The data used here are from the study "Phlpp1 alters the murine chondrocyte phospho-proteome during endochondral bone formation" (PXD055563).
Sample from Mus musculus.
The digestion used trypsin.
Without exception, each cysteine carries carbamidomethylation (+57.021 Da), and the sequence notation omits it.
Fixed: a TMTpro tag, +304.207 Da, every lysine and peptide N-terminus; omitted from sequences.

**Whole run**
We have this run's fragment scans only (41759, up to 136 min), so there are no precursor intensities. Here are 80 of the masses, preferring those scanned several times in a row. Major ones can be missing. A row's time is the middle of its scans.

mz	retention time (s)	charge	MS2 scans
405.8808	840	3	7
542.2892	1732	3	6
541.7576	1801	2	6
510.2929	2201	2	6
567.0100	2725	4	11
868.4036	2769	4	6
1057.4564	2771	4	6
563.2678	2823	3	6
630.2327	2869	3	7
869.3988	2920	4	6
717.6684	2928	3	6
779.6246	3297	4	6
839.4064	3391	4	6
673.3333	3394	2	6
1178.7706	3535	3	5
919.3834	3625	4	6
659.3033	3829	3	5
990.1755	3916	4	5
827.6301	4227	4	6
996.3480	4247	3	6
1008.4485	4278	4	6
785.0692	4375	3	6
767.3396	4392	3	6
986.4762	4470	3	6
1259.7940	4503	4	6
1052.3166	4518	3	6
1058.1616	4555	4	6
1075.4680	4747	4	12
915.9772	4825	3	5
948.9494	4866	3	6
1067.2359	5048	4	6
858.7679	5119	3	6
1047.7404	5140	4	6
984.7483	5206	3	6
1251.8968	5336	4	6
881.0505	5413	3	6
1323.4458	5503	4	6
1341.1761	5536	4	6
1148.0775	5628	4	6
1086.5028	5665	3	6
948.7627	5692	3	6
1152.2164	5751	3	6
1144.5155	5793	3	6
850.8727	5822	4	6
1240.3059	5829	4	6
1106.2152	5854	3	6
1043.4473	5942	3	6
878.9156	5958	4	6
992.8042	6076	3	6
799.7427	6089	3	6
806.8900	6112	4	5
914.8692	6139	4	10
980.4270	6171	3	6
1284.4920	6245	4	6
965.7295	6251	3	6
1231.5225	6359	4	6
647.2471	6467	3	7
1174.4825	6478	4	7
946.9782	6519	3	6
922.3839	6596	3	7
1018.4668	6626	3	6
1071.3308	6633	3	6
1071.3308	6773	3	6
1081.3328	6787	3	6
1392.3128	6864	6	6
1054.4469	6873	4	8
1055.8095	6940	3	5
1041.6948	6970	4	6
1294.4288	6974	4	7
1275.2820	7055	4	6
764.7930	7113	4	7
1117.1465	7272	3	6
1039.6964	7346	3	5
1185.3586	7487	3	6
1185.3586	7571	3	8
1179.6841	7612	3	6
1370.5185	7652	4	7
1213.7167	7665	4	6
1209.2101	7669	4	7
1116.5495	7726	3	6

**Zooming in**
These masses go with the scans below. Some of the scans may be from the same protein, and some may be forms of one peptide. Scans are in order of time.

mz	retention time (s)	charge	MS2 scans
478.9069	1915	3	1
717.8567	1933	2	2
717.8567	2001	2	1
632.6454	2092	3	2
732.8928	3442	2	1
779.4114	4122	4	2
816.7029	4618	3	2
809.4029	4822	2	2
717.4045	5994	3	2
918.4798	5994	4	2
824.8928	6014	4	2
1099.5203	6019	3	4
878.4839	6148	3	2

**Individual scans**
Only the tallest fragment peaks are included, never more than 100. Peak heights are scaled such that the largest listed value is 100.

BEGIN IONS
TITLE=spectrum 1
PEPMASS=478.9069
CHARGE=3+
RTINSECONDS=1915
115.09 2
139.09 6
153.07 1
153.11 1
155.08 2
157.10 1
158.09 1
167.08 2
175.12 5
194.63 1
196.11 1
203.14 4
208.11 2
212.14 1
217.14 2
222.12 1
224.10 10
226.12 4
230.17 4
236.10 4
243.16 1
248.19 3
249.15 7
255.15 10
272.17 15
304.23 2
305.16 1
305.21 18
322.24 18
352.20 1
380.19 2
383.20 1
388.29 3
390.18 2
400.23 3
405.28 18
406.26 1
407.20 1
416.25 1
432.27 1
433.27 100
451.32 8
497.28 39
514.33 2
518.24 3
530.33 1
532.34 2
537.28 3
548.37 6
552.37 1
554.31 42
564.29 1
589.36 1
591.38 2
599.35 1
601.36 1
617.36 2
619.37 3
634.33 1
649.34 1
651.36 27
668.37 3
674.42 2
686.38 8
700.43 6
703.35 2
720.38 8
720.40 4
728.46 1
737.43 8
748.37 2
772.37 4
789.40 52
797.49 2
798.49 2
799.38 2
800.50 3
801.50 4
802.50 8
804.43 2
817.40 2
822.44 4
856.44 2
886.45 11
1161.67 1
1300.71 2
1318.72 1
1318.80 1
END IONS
Best match: QPSS(ph)PGPQPR
ID confidence: highly likely
Other contenders: none
Ions assigned: 155.08 internal PG, 158.09 y1-NH3, 175.12 y1, 226.12 internal PQ, 249.15 y4++, 255.15 y2-NH3, 272.17 y2, 305.21 whole tag, 380.19 internal PGPQ, 383.20 y3-NH3, 400.23 y3, 405.28 a1, 433.27 b1, 497.28 y4, 530.33 b2, 537.28 y5-NH3, 554.31 y5, 589.36 a3, 599.35 b3-H2O, 617.36 b3, 634.33 y6-NH3, 651.36 y6, 686.38 b4-H3PO4, 720.38 y7-H3PO4

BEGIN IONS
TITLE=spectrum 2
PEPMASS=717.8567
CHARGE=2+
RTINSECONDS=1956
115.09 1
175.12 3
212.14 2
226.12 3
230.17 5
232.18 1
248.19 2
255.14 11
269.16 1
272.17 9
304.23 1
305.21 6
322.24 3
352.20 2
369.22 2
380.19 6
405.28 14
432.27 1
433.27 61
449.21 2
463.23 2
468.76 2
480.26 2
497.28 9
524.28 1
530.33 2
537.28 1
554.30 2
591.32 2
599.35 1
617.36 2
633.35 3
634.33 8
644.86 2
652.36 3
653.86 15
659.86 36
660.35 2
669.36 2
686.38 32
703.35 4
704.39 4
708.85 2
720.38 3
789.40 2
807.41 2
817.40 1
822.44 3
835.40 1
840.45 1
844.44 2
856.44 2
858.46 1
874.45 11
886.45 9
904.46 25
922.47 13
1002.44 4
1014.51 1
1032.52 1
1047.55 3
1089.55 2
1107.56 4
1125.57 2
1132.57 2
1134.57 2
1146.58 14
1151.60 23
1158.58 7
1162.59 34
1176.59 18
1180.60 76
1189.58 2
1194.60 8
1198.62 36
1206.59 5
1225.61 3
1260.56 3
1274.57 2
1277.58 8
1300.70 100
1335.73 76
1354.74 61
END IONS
Same neutral mass as scan 1, at another charge. Shared peaks include that scan's b1, b2, b3, y1, y2, y4 and y5.
Best match: QPSS(ph)PGPQPR
ID confidence: almost certain
Other contenders: none
Ions assigned: 175.12 y1, 255.14 y2-NH3, 272.17 y2, 305.21 whole tag, 380.19 internal PGPQ, 405.28 a1, 433.27 b1, 480.26 y4-NH3, 497.28 y4, 530.33 b2, 537.28 y5-NH3, 554.30 y5, 599.35 b3-H2O, 617.36 b3, 634.33 y6-NH3, 686.38 b4-H3PO4, 708.85 precursor-H2O++, 720.38 y7-H3PO4, 807.41 y8-H3PO4, 840.45 b6-H3PO4, 904.46 y9-H3PO4, 1002.44 y9

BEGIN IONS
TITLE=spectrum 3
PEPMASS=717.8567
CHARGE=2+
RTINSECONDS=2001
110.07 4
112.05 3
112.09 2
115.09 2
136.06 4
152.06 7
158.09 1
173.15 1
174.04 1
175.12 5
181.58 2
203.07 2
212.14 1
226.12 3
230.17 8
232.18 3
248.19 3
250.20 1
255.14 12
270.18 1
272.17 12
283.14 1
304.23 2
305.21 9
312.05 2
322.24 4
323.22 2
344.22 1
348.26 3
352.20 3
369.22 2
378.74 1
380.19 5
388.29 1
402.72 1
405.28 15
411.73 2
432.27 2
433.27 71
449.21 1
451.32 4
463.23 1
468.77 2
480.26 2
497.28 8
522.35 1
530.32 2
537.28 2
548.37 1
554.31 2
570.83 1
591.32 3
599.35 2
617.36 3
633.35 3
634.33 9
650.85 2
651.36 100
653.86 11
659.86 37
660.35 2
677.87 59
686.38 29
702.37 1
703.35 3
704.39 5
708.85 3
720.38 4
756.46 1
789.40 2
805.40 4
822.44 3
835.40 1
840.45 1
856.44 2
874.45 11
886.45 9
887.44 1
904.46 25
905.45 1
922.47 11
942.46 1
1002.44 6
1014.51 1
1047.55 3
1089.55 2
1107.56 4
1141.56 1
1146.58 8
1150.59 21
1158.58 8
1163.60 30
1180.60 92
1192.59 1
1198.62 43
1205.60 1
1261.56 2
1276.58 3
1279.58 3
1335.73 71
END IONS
The same precursor as scan 2. Shared peaks include scan 2's b1, b2, b3, y1, y2, y4, y5 and y9.
Best match: QPSS(ph)PGPQPR
ID confidence: almost certain
Other contenders: none
Ions assigned: 112.09 imm. R-NH3, 158.09 y1-NH3, 175.12 y1, 255.14 y2-NH3, 272.17 y2, 283.14 internal GPQ, 305.21 whole tag, 380.19 internal PGPQ, 405.28 a1, 433.27 b1, 480.26 y4-NH3, 497.28 y4, 530.32 b2, 537.28 y5-NH3, 554.31 y5, 599.35 b3-H2O, 617.36 b3, 634.33 y6-NH3, 651.36 y6, 686.38 b4-H3PO4, 708.85 precursor-H2O++, 720.38 y7-H3PO4, 840.45 b6-H3PO4, 904.46 y9-H3PO4, 1002.44 y9

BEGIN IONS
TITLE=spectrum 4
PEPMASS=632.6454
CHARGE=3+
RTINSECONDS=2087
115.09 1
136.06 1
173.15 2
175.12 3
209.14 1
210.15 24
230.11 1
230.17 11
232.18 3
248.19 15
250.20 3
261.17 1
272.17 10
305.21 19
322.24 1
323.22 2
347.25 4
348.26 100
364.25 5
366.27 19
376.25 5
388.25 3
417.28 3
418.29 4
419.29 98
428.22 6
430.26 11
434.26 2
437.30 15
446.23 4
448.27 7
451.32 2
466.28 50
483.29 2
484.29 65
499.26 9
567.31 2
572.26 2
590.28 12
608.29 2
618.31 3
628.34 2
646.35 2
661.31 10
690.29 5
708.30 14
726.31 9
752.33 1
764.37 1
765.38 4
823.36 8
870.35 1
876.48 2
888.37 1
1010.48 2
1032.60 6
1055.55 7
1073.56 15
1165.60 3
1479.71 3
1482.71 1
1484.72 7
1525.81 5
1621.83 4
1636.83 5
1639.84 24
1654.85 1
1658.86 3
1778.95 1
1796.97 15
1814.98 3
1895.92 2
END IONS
Best match: unidentified

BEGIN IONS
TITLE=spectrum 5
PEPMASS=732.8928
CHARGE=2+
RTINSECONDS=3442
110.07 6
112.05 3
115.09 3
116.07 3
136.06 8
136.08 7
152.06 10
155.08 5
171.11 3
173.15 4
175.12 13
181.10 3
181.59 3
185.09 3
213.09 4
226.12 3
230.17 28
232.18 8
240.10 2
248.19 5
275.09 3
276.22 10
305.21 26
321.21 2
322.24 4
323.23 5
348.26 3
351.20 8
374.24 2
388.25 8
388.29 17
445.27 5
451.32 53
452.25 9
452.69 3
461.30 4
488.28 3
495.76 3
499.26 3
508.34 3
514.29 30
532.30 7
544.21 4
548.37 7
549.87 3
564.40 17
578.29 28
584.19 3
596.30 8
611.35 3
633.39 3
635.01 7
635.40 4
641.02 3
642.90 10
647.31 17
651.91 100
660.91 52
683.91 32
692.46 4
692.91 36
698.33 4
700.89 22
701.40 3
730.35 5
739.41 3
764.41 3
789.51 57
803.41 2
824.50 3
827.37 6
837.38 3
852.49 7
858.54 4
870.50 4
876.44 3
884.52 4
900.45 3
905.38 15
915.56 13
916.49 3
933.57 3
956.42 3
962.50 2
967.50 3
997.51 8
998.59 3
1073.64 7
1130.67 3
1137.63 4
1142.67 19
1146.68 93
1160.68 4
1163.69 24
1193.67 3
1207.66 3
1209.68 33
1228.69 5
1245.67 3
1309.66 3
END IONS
Best match: M(ox)GS(ph)PQLK
ID confidence: almost certain
Other contenders: none
Ions assigned: 305.21 whole tag, 445.27 b2-CH4SO, 451.32 y1, 452.25 b1, 564.40 y2, 578.29 b3-H3PO4, 683.91 precursor-H3PO4++, 692.46 y3, 700.89 precursor-CH4SO++, 789.51 y4, 803.41 b5-H3PO4, 837.38 b5-CH4SO, 858.54 y5-H3PO4, 915.56 y6-H3PO4, 916.49 b6-H3PO4

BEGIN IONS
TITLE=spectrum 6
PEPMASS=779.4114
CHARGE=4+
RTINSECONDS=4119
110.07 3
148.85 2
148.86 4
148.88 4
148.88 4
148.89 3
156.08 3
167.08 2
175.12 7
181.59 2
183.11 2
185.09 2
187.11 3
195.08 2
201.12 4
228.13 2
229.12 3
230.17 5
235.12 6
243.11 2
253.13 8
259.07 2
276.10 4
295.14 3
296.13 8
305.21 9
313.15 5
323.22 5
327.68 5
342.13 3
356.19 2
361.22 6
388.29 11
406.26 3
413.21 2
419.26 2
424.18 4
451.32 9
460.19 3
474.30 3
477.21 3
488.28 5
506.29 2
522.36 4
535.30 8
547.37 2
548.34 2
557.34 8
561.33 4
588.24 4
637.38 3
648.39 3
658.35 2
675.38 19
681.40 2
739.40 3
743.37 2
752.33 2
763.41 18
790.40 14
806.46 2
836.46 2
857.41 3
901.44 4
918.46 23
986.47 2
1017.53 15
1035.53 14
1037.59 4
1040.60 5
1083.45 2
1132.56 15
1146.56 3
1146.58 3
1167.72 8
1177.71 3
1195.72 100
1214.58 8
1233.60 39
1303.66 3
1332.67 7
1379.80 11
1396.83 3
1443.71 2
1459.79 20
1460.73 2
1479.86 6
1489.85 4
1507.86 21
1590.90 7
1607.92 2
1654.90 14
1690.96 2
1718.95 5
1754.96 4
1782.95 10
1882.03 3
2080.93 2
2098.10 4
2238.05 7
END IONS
Best match: TEIDKPSQM(ox)QVTDVQDNSISVR
ID confidence: almost certain
Other contenders: none
Ions assigned: 167.08 internal PS-H2O, 175.12 y1, 183.11 internal VT-H2O, 185.09 internal PS, 187.11 internal SV, 201.12 internal VT, 228.13 internal QV, 229.12 internal ID, 276.10 internal QM(ox), 295.14 internal PSQ-H2O, 305.21 whole tag, 313.15 internal PSQ, 361.22 y3, 406.26 b1, 460.19 internal PSQM(ox), 474.30 y4, 535.30 b2, 548.34 internal DK, 561.33 y5, 588.24 internal PSQM(ox)Q, 648.39 b3, 658.35 y6-NH3, 675.38 y6, 681.40 b7-H2O++, 763.41 b4, 790.40 y7, 901.44 y8-NH3, 918.46 y8, 1017.53 y9, 1132.56 y10, 1167.72 a5, 1177.71 b5-H2O, 1195.72 b5, 1233.60 y11, 1332.67 y12, 1379.80 b7, 1443.71 y13-NH3, 1460.73 y13, 1479.86 a8, 1489.85 b8-H2O, 1507.86 b8, 1590.90 b9-CH4SO, 1654.90 b9, 1718.95 b10-CH4SO, 1754.96 a10, 1782.95 b10, 1882.03 b11, 2098.10 b13

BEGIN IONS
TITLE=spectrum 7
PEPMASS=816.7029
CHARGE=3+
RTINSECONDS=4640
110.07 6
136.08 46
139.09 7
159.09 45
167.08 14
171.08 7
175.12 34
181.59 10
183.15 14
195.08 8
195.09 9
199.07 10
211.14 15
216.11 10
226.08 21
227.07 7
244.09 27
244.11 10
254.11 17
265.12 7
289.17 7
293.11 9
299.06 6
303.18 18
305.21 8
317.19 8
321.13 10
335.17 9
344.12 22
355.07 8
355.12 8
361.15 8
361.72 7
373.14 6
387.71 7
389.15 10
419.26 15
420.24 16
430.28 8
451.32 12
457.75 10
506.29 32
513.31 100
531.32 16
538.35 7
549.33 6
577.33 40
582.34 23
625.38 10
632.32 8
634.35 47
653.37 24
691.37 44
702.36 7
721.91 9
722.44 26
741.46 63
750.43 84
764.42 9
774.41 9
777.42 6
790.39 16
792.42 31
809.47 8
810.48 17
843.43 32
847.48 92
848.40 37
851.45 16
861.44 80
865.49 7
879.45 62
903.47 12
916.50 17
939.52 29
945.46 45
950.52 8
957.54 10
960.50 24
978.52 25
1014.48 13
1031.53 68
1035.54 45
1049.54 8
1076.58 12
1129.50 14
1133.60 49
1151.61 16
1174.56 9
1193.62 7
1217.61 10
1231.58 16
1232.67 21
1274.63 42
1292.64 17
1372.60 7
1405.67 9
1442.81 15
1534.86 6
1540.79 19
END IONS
Best match: NSAGGTSVGWDS(ph)PPAS(ph)PLQR
ID confidence: almost certain
Other contenders: none
Ions assigned: 159.09 imm. W, 175.12 y1, 183.15 internal PL-CO, 211.14 internal PL, 216.11 internal GW-CO, 244.11 internal GW, 303.18 y2, 305.21 whole tag, 419.26 b1, 506.29 b2, 513.31 y4, 549.33 a3, 577.33 b3, 582.34 y5-H3PO4, 634.35 b4, 653.37 y6-H3PO4, 691.37 b5, 750.43 y7-H3PO4, 764.42 a6, 774.41 b6-H2O, 792.42 b6, 847.48 y8-H3PO4, 848.40 y7, 851.45 a7, 861.44 b7-H2O, 879.45 b7, 945.46 y8, 950.52 a8, 960.50 b8-H2O, 978.52 b8, 1014.48 y9-H3PO4, 1035.54 b9, 1129.50 y10-H3PO4, 1372.60 y12-H3PO4, 1405.67 b12-H3PO4

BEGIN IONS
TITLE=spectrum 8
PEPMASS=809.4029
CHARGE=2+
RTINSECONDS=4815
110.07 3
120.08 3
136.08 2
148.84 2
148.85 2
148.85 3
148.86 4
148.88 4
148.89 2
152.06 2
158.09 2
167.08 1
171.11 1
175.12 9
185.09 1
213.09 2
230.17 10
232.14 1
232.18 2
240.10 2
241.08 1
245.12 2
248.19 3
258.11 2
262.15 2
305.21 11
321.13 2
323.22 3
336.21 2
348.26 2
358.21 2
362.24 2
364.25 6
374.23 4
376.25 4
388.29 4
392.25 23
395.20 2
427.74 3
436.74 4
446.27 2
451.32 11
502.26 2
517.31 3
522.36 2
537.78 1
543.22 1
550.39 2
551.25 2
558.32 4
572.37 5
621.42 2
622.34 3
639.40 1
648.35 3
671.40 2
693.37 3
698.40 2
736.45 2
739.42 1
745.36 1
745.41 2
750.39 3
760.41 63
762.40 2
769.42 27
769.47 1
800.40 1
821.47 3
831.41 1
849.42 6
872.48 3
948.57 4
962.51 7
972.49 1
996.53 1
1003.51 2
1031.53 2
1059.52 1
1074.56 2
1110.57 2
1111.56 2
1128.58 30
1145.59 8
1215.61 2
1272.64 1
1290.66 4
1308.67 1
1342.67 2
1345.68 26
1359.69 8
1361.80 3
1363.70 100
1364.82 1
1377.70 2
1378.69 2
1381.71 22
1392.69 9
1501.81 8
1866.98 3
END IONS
Best match: SPS(ph)ISNMAALSR
ID confidence: almost certain
Other contenders: none
Ions assigned: 158.09 y1-NH3, 175.12 y1, 245.12 y2-NH3, 262.15 y2, 305.21 whole tag, 358.21 y3-NH3, 364.25 a1, 392.25 b1, 446.27 y4, 517.31 y5, 558.32 b3-H3PO4, 648.35 y6, 671.40 b4-H3PO4, 745.36 y7-NH3, 760.41 precursor-H3PO4++, 762.40 y7, 800.40 precursor-H2O++, 831.41 y8-H2O, 849.42 y8, 872.48 b6-H3PO4, 962.51 y9, 1003.51 b7-H3PO4, 1031.53 y10-H3PO4, 1074.56 b8-H3PO4, 1128.58 y11-H3PO4, 1145.59 b9-H3PO4

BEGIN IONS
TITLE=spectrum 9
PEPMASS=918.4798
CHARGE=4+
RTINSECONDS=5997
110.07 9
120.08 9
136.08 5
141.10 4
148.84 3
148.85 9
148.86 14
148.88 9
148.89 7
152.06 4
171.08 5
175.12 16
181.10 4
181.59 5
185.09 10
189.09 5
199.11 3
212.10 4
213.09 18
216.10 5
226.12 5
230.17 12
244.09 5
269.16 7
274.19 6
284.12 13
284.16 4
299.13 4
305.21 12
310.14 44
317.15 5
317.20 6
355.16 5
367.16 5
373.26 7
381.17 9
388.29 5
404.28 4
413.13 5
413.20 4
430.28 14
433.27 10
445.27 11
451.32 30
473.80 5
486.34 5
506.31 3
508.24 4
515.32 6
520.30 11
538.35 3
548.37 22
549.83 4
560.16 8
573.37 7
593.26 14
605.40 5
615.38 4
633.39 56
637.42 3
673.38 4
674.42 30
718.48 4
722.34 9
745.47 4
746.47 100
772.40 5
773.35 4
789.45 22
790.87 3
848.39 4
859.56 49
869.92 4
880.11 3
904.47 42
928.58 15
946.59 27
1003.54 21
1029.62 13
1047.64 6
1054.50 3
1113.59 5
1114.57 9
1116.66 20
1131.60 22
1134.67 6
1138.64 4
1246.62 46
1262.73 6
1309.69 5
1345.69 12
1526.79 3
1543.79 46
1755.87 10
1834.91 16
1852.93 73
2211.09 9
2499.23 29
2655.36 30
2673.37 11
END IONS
Best match: QSLILSTSQTTAPDAPPDPTVDQVDDTSIVVR
ID confidence: almost certain
Other contenders: none
Ions assigned: 171.08 internal ST-H2O, 175.12 y1, 181.10 internal PT-H2O, 185.09 internal PD-CO, 189.09 internal ST, 199.11 internal PT, 213.09 internal PD, 216.10 internal SQ, 244.09 internal DQ, 274.19 y2, 284.12 internal APD, 299.13 internal TSQ-H2O, 305.21 whole tag, 310.14 internal PPD, 317.15 internal TSQ, 355.16 internal APDA, 373.26 y3, 381.17 internal PDAP, 413.20 internal DPTV, 433.27 b1, 486.34 y4, 508.24 internal PPDPT, 520.30 b2, 573.37 y5, 593.26 internal PDAPPD, 605.40 a3, 615.38 b3-H2O, 633.39 b3, 674.42 y6, 718.48 a4, 746.47 b4, 772.40 y14++, 789.45 y7, 859.56 b5, 904.47 y8, 928.58 b6-H2O, 946.59 b6, 1003.54 y9, 1029.62 b7-H2O, 1047.64 b7, 1113.59 y10-H2O, 1114.57 y10-NH3, 1116.66 b8-H2O, 1131.60 y10, 1134.67 b8, 1246.62 y11, 1262.73 b9, 1345.69 y12, 1543.79 y14, 1755.87 y16, 1834.91 y17-H2O, 1852.93 y17

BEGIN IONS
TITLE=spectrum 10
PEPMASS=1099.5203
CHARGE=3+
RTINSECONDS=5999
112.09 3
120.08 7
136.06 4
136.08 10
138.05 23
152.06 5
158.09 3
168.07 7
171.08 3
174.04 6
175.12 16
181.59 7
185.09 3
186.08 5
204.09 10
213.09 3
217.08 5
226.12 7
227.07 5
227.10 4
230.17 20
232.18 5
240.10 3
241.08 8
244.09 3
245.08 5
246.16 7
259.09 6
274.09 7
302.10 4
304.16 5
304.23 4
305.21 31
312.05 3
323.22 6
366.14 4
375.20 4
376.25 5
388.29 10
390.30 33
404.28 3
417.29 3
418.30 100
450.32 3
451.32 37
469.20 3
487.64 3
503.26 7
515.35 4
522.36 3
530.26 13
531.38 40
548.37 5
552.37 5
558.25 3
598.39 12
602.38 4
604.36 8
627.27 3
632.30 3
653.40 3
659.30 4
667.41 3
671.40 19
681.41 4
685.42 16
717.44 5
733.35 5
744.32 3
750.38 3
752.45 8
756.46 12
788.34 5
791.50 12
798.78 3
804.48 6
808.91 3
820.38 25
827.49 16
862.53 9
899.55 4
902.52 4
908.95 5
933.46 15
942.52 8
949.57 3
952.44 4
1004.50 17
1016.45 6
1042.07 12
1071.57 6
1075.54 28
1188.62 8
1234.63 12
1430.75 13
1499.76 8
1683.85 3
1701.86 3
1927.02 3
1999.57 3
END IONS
Best match: ILPYAST(ph)SSEGSNSTDNIAALSTEQEAR
ID confidence: less likely
Other contenders: ILPYASTS(ph)SEGSNSTDNIAALSTEQEAR [less likely]; ILPYASTSSEGSNST(ph)DNIAALSTEQEAR [less likely]; ILPYASTSSEGS(ph)NSTDNIAALSTEQEAR [less likely]
Localization is not certain.
Ions assigned, assuming the first: 112.09 imm. R-NH3, 136.08 imm. Y, 158.09 y1-NH3, 175.12 y1, 246.16 y2, 305.21 whole tag, 375.20 y3, 390.30 a1, 418.30 b1, 503.26 y4, 531.38 b2, 632.30 y5, 733.35 y6, 791.50 b4, 820.38 y7, 862.53 b5, 933.46 y8, 949.57 b6, 1004.50 y9, 1075.54 y10, 1188.62 y11

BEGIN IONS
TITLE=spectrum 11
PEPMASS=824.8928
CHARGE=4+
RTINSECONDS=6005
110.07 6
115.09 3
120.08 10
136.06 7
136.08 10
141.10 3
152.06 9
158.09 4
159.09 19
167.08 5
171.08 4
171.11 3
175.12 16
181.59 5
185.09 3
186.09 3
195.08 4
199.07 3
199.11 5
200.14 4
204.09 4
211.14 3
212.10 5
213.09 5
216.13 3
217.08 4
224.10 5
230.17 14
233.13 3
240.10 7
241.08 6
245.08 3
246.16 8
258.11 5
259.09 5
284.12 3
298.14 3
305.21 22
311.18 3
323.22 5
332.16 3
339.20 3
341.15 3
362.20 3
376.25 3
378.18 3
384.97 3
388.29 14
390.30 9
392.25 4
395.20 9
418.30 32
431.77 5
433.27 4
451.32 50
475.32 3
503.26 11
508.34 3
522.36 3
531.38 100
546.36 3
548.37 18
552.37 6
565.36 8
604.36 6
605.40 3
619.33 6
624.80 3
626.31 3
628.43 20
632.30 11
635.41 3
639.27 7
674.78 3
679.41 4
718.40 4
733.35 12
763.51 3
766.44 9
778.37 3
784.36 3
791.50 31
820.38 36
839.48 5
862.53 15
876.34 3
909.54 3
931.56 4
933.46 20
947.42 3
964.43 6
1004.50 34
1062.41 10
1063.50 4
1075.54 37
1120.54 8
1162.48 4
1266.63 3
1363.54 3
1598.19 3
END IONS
Best match: ILPYAS(ph)TSSEGSNSTDNIAALSTEQEAR
ID confidence: less likely
Other contenders: ILPYASTS(ph)SEGSNSTDNIAALSTEQEAR [less likely]; ILPYASTSSEGSNS(ph)TDNIAALSTEQEAR [less likely]; ILPYAST(ph)SSEGSNSTDNIAALSTEQEAR [less likely]
Localization is not certain.
Ions assigned, assuming the first: 136.08 imm. Y, 158.09 y1-NH3, 175.12 y1, 199.07 internal SE-H2O, 211.14 internal LP, 217.08 internal SE, 240.10 internal EQ-H2O, 246.16 y2, 258.11 internal EQ, 305.21 whole tag, 332.16 internal PYA, 390.30 a1, 418.30 b1, 503.26 y4, 531.38 b2, 628.43 b3, 632.30 y5, 733.35 y6, 763.51 a4, 791.50 b4, 820.38 y7, 862.53 b5, 931.56 b6-H3PO4, 933.46 y8, 1004.50 y9, 1075.54 y10

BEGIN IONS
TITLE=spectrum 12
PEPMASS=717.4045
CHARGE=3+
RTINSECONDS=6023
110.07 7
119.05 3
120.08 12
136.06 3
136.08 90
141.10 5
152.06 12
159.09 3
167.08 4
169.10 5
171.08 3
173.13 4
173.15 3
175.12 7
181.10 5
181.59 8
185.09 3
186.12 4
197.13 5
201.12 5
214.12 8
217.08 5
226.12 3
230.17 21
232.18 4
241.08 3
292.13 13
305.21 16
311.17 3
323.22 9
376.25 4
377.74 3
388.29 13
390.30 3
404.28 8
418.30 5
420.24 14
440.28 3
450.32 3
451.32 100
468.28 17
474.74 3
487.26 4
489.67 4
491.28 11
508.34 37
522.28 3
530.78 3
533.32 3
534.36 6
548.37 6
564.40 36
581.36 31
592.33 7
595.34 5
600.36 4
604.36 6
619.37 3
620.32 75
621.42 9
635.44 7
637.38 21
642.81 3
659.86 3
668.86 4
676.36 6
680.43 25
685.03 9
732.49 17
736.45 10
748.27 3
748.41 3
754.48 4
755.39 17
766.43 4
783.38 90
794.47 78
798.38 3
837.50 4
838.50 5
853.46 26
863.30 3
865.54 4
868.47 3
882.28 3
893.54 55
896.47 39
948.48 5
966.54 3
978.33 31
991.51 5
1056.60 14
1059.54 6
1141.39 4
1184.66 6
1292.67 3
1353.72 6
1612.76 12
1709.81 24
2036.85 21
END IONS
Best match: YIVNVYQISEEGK
ID confidence: almost certain
Other contenders: none
Ions assigned: 136.08 imm. Y, 173.13 internal IS-CO, 186.12 internal VN-CO, 201.12 internal IS, 214.12 internal VN, 217.08 internal SE, 292.13 internal YQ, 305.21 whole tag, 440.28 a1, 451.32 y1, 468.28 b1, 508.34 y2, 581.36 b2, 619.37 y3-H2O, 637.38 y3, 680.43 b3, 748.41 y4-H2O, 766.43 y4, 794.47 b4, 853.46 y5, 865.54 a5, 893.54 b5, 966.54 y6, 1056.60 b6, 1184.66 b7

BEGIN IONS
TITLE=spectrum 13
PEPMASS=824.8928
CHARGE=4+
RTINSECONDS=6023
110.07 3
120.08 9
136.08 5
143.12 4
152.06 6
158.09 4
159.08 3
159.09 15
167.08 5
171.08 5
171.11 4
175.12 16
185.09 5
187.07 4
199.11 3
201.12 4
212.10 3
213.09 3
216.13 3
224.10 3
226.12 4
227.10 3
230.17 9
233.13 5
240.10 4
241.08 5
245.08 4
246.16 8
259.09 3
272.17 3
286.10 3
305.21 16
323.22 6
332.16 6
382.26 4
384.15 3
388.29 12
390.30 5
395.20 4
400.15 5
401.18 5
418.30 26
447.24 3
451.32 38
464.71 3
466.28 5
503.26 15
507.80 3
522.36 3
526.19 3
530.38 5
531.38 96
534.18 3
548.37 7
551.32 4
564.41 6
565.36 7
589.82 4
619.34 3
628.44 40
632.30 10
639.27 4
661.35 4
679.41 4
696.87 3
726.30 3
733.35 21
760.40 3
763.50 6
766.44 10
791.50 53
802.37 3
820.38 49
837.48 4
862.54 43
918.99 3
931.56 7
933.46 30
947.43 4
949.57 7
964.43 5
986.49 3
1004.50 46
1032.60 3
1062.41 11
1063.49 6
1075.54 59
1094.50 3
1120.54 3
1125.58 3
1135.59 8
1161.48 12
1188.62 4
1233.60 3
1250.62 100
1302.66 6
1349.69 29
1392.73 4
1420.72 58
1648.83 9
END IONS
Best match: ILPYASTS(ph)SEGSNSTDNIAALSTEQEAR
ID confidence: about even
Other contenders: ILPYAST(ph)SSEGSNSTDNIAALSTEQEAR [less likely]; ILPYASTSS(ph)EGSNSTDNIAALSTEQEAR [less likely]; ILPYAS(ph)TSSEGSNSTDNIAALSTEQEAR [less likely]
Localization is not certain.
Ions assigned, assuming the first: 136.08 imm. Y, 158.09 y1-NH3, 159.08 internal AS, 175.12 y1, 187.07 internal EG, 201.12 internal LS, 246.16 y2, 305.21 whole tag, 332.16 internal PYA, 390.30 a1, 418.30 b1, 503.26 y4, 531.38 b2, 628.44 b3, 632.30 y5, 733.35 y6, 763.50 a4, 791.50 b4, 802.37 y7-H2O, 820.38 y7, 862.54 b5, 931.56 b6-H2O, 933.46 y8, 949.57 b6, 986.49 y9-H2O, 1004.50 y9, 1032.60 b7-H2O, 1075.54 y10, 1188.62 y11, 1302.66 y12, 1392.73 b11-H3PO4

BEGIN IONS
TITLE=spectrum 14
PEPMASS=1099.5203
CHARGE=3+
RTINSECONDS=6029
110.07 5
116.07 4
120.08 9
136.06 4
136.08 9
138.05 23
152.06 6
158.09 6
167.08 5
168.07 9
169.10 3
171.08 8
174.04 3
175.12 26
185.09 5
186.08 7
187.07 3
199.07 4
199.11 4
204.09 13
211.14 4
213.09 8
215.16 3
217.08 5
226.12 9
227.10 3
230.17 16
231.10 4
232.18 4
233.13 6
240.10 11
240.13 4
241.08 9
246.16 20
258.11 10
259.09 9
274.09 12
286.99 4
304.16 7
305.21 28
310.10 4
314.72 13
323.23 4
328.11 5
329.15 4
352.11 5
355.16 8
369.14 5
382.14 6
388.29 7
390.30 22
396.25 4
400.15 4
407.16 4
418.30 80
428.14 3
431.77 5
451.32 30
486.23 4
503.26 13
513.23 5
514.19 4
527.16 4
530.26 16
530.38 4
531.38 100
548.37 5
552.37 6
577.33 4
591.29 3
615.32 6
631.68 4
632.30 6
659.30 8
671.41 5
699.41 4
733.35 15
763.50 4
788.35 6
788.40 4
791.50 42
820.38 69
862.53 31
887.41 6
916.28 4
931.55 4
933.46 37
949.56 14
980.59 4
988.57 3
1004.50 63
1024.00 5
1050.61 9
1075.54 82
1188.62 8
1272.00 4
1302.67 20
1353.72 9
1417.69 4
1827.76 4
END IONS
Best match: ILPYASTSSEGS(ph)NSTDNIAALSTEQEAR
ID confidence: less likely
Other contenders: ILPYASTSSEGSNS(ph)TDNIAALSTEQEAR [less likely]; ILPYASTSSEGSNST(ph)DNIAALSTEQEAR [less likely]; ILPYASTS(ph)SEGSNSTDNIAALSTEQEAR [less likely]
Localization is not certain.
Ions assigned, assuming the first: 136.08 imm. Y, 158.09 y1-NH3, 175.12 y1, 187.07 internal EG, 199.07 internal SE-H2O, 211.14 internal LP, 213.09 internal TE-H2O, 217.08 internal SE, 231.10 internal TE, 240.10 internal EQ-H2O, 246.16 y2, 258.11 internal EQ, 305.21 whole tag, 329.15 internal QEA, 390.30 a1, 418.30 b1, 486.23 y4-NH3, 503.26 y4, 531.38 b2, 632.30 y5, 733.35 y6, 763.50 a4, 791.50 b4, 820.38 y7, 862.53 b5, 931.55 b6-H2O, 933.46 y8, 949.56 b6, 1004.50 y9, 1050.61 b7, 1075.54 y10, 1188.62 y11, 1302.67 y12, 1353.72 b10, 1417.69 y13

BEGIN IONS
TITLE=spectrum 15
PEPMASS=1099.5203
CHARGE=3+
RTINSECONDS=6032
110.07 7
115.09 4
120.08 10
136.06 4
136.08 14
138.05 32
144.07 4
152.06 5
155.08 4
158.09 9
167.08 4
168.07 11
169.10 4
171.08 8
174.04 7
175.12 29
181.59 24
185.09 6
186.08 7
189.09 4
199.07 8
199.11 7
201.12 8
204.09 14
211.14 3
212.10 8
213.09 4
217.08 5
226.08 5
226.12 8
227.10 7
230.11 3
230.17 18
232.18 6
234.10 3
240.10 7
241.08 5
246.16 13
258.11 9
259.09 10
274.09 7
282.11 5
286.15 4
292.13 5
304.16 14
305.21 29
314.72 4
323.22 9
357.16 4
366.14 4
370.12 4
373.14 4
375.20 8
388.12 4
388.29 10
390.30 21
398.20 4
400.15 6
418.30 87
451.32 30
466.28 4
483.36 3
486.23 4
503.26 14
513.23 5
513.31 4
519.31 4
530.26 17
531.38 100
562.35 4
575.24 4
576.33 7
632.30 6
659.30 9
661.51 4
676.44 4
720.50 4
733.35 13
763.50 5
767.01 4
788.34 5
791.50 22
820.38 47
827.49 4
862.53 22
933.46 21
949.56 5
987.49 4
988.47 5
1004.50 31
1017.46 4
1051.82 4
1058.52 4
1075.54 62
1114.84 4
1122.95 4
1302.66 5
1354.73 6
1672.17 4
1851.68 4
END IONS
Best match: ILPYAST(ph)SSEGSNSTDNIAALSTEQEAR
ID confidence: less likely
Other contenders: ILPYASTS(ph)SEGSNSTDNIAALSTEQEAR [less likely]; ILPYASTSSEGS(ph)NSTDNIAALSTEQEAR [less likely]; ILPYASTSS(ph)EGSNSTDNIAALSTEQEAR [less likely]
Localization is not certain.
Ions assigned, assuming the first: 136.08 imm. Y, 158.09 y1-NH3, 171.08 internal ST-H2O, 175.12 y1, 189.09 internal ST, 199.07 internal SE-H2O, 201.12 internal LS, 211.14 internal LP, 217.08 internal SE, 230.11 internal EQ-CO, 240.10 internal EQ-H2O, 246.16 y2, 258.11 internal EQ, 305.21 whole tag, 375.20 y3, 390.30 a1, 418.30 b1, 486.23 y4-NH3, 503.26 y4, 531.38 b2, 632.30 y5, 733.35 y6, 763.50 a4, 791.50 b4, 820.38 y7, 862.53 b5, 933.46 y8, 949.56 b6, 1004.50 y9, 1058.52 y10-NH3, 1075.54 y10, 1302.66 y12

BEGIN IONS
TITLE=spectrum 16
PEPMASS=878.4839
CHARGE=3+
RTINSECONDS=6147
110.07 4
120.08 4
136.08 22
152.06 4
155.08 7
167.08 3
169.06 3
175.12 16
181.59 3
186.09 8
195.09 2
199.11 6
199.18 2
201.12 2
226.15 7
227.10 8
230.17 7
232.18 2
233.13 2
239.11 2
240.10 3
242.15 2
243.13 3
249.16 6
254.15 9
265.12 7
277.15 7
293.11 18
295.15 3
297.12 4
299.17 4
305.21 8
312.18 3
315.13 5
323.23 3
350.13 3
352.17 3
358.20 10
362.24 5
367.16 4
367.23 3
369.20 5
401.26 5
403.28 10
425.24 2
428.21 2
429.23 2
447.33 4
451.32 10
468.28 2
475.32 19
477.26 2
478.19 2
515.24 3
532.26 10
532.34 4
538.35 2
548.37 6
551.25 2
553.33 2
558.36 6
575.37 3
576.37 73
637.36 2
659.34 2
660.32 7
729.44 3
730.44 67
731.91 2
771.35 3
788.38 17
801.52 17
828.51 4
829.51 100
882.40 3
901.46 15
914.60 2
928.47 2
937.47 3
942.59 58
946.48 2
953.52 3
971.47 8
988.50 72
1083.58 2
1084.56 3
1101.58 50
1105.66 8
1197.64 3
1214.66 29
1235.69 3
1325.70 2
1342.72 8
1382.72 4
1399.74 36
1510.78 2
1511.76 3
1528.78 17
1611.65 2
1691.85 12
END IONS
Best match: GLTPGVIYEGQLISIQQYGHR
ID confidence: almost certain
Other contenders: none
Ions assigned: 110.07 imm. H, 136.08 imm. Y, 155.08 internal PG, 175.12 y1, 186.09 internal GQ, 195.09 internal GH, 199.11 internal TP, 201.12 internal IS, 242.15 internal QL, 249.16 internal IY-CO, 254.15 internal PGV, 265.12 internal YE-CO, 277.15 internal IY, 293.11 internal YE, 295.15 y2-NH3, 297.12 internal EGQ-H2O, 299.17 internal GQL, 305.21 whole tag, 312.18 y2, 315.13 internal EGQ, 350.13 internal YEG, 352.17 y3-NH3, 362.24 b1, 367.23 internal PGVI, 369.20 y3, 428.21 internal EGQL, 447.33 a2, 475.32 b2, 478.19 internal YEGQ, 515.24 y4-NH3, 532.26 y4, 548.37 a3, 558.36 b3-H2O, 576.37 b3, 659.34 internal PGVIYE, 660.32 y5, 730.44 b5, 771.35 y6-NH3, 788.38 y6, 801.52 a6, 829.51 b6, 901.46 y7, 914.60 a7, 942.59 b7, 971.47 y8-NH3, 988.50 y8, 1083.58 y9-H2O, 1084.56 y9-NH3, 1101.58 y9, 1105.66 b8, 1197.64 y10-NH3, 1214.66 y10, 1325.70 y11-NH3, 1342.72 y11, 1382.72 y12-NH3, 1399.74 y12, 1510.78 y13-H2O, 1511.76 y13-NH3, 1528.78 y13, 1691.85 y14

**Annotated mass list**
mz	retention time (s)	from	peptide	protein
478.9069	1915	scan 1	QPSS(ph)PGPQPR	Snta1
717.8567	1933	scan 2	QPSS(ph)PGPQPR	Snta1
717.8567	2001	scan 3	QPSS(ph)PGPQPR	Snta1
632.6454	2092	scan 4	unassigned	-
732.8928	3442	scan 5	M(ox)GS(ph)PQLK	Cep68
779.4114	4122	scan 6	TEIDKPSQM(ox)QVTDVQDNSISVR	Fn1
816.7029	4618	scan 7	NSAGGTSVGWDS(ph)PPAS(ph)PLQR	Snta1
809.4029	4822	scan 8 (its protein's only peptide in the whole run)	SPS(ph)ISNMAALSR	Anapc1 (rests on one peptide)
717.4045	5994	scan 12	YIVNVYQISEEGK	Fn1
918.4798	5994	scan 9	QSLILSTSQTTAPDAPPDPTVDQVDDTSIVVR	Fn1
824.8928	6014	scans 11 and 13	ILPYASTS(ph)SEGSNSTDNIAALSTEQEAR (site uncertain)	Nhsl2
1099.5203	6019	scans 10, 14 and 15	ILPYASTSSEGS(ph)NSTDNIAALSTEQEAR (site uncertain)	Nhsl2
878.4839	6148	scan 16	GLTPGVIYEGQLISIQQYGHR	Fn1

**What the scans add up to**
- Scans 1, 2, 3 and 7: 2 peptides of Alpha-1-syntrophin (Snta1, Q61234). These scans cover residues 172-201 of its 503 residues.
- Scans 6, 9, 12 and 16: 4 peptides of Fibronectin (Fn1, P11276). These scans cover residues 670-690, 785-829 and 1630-1651 of its 2477 residues.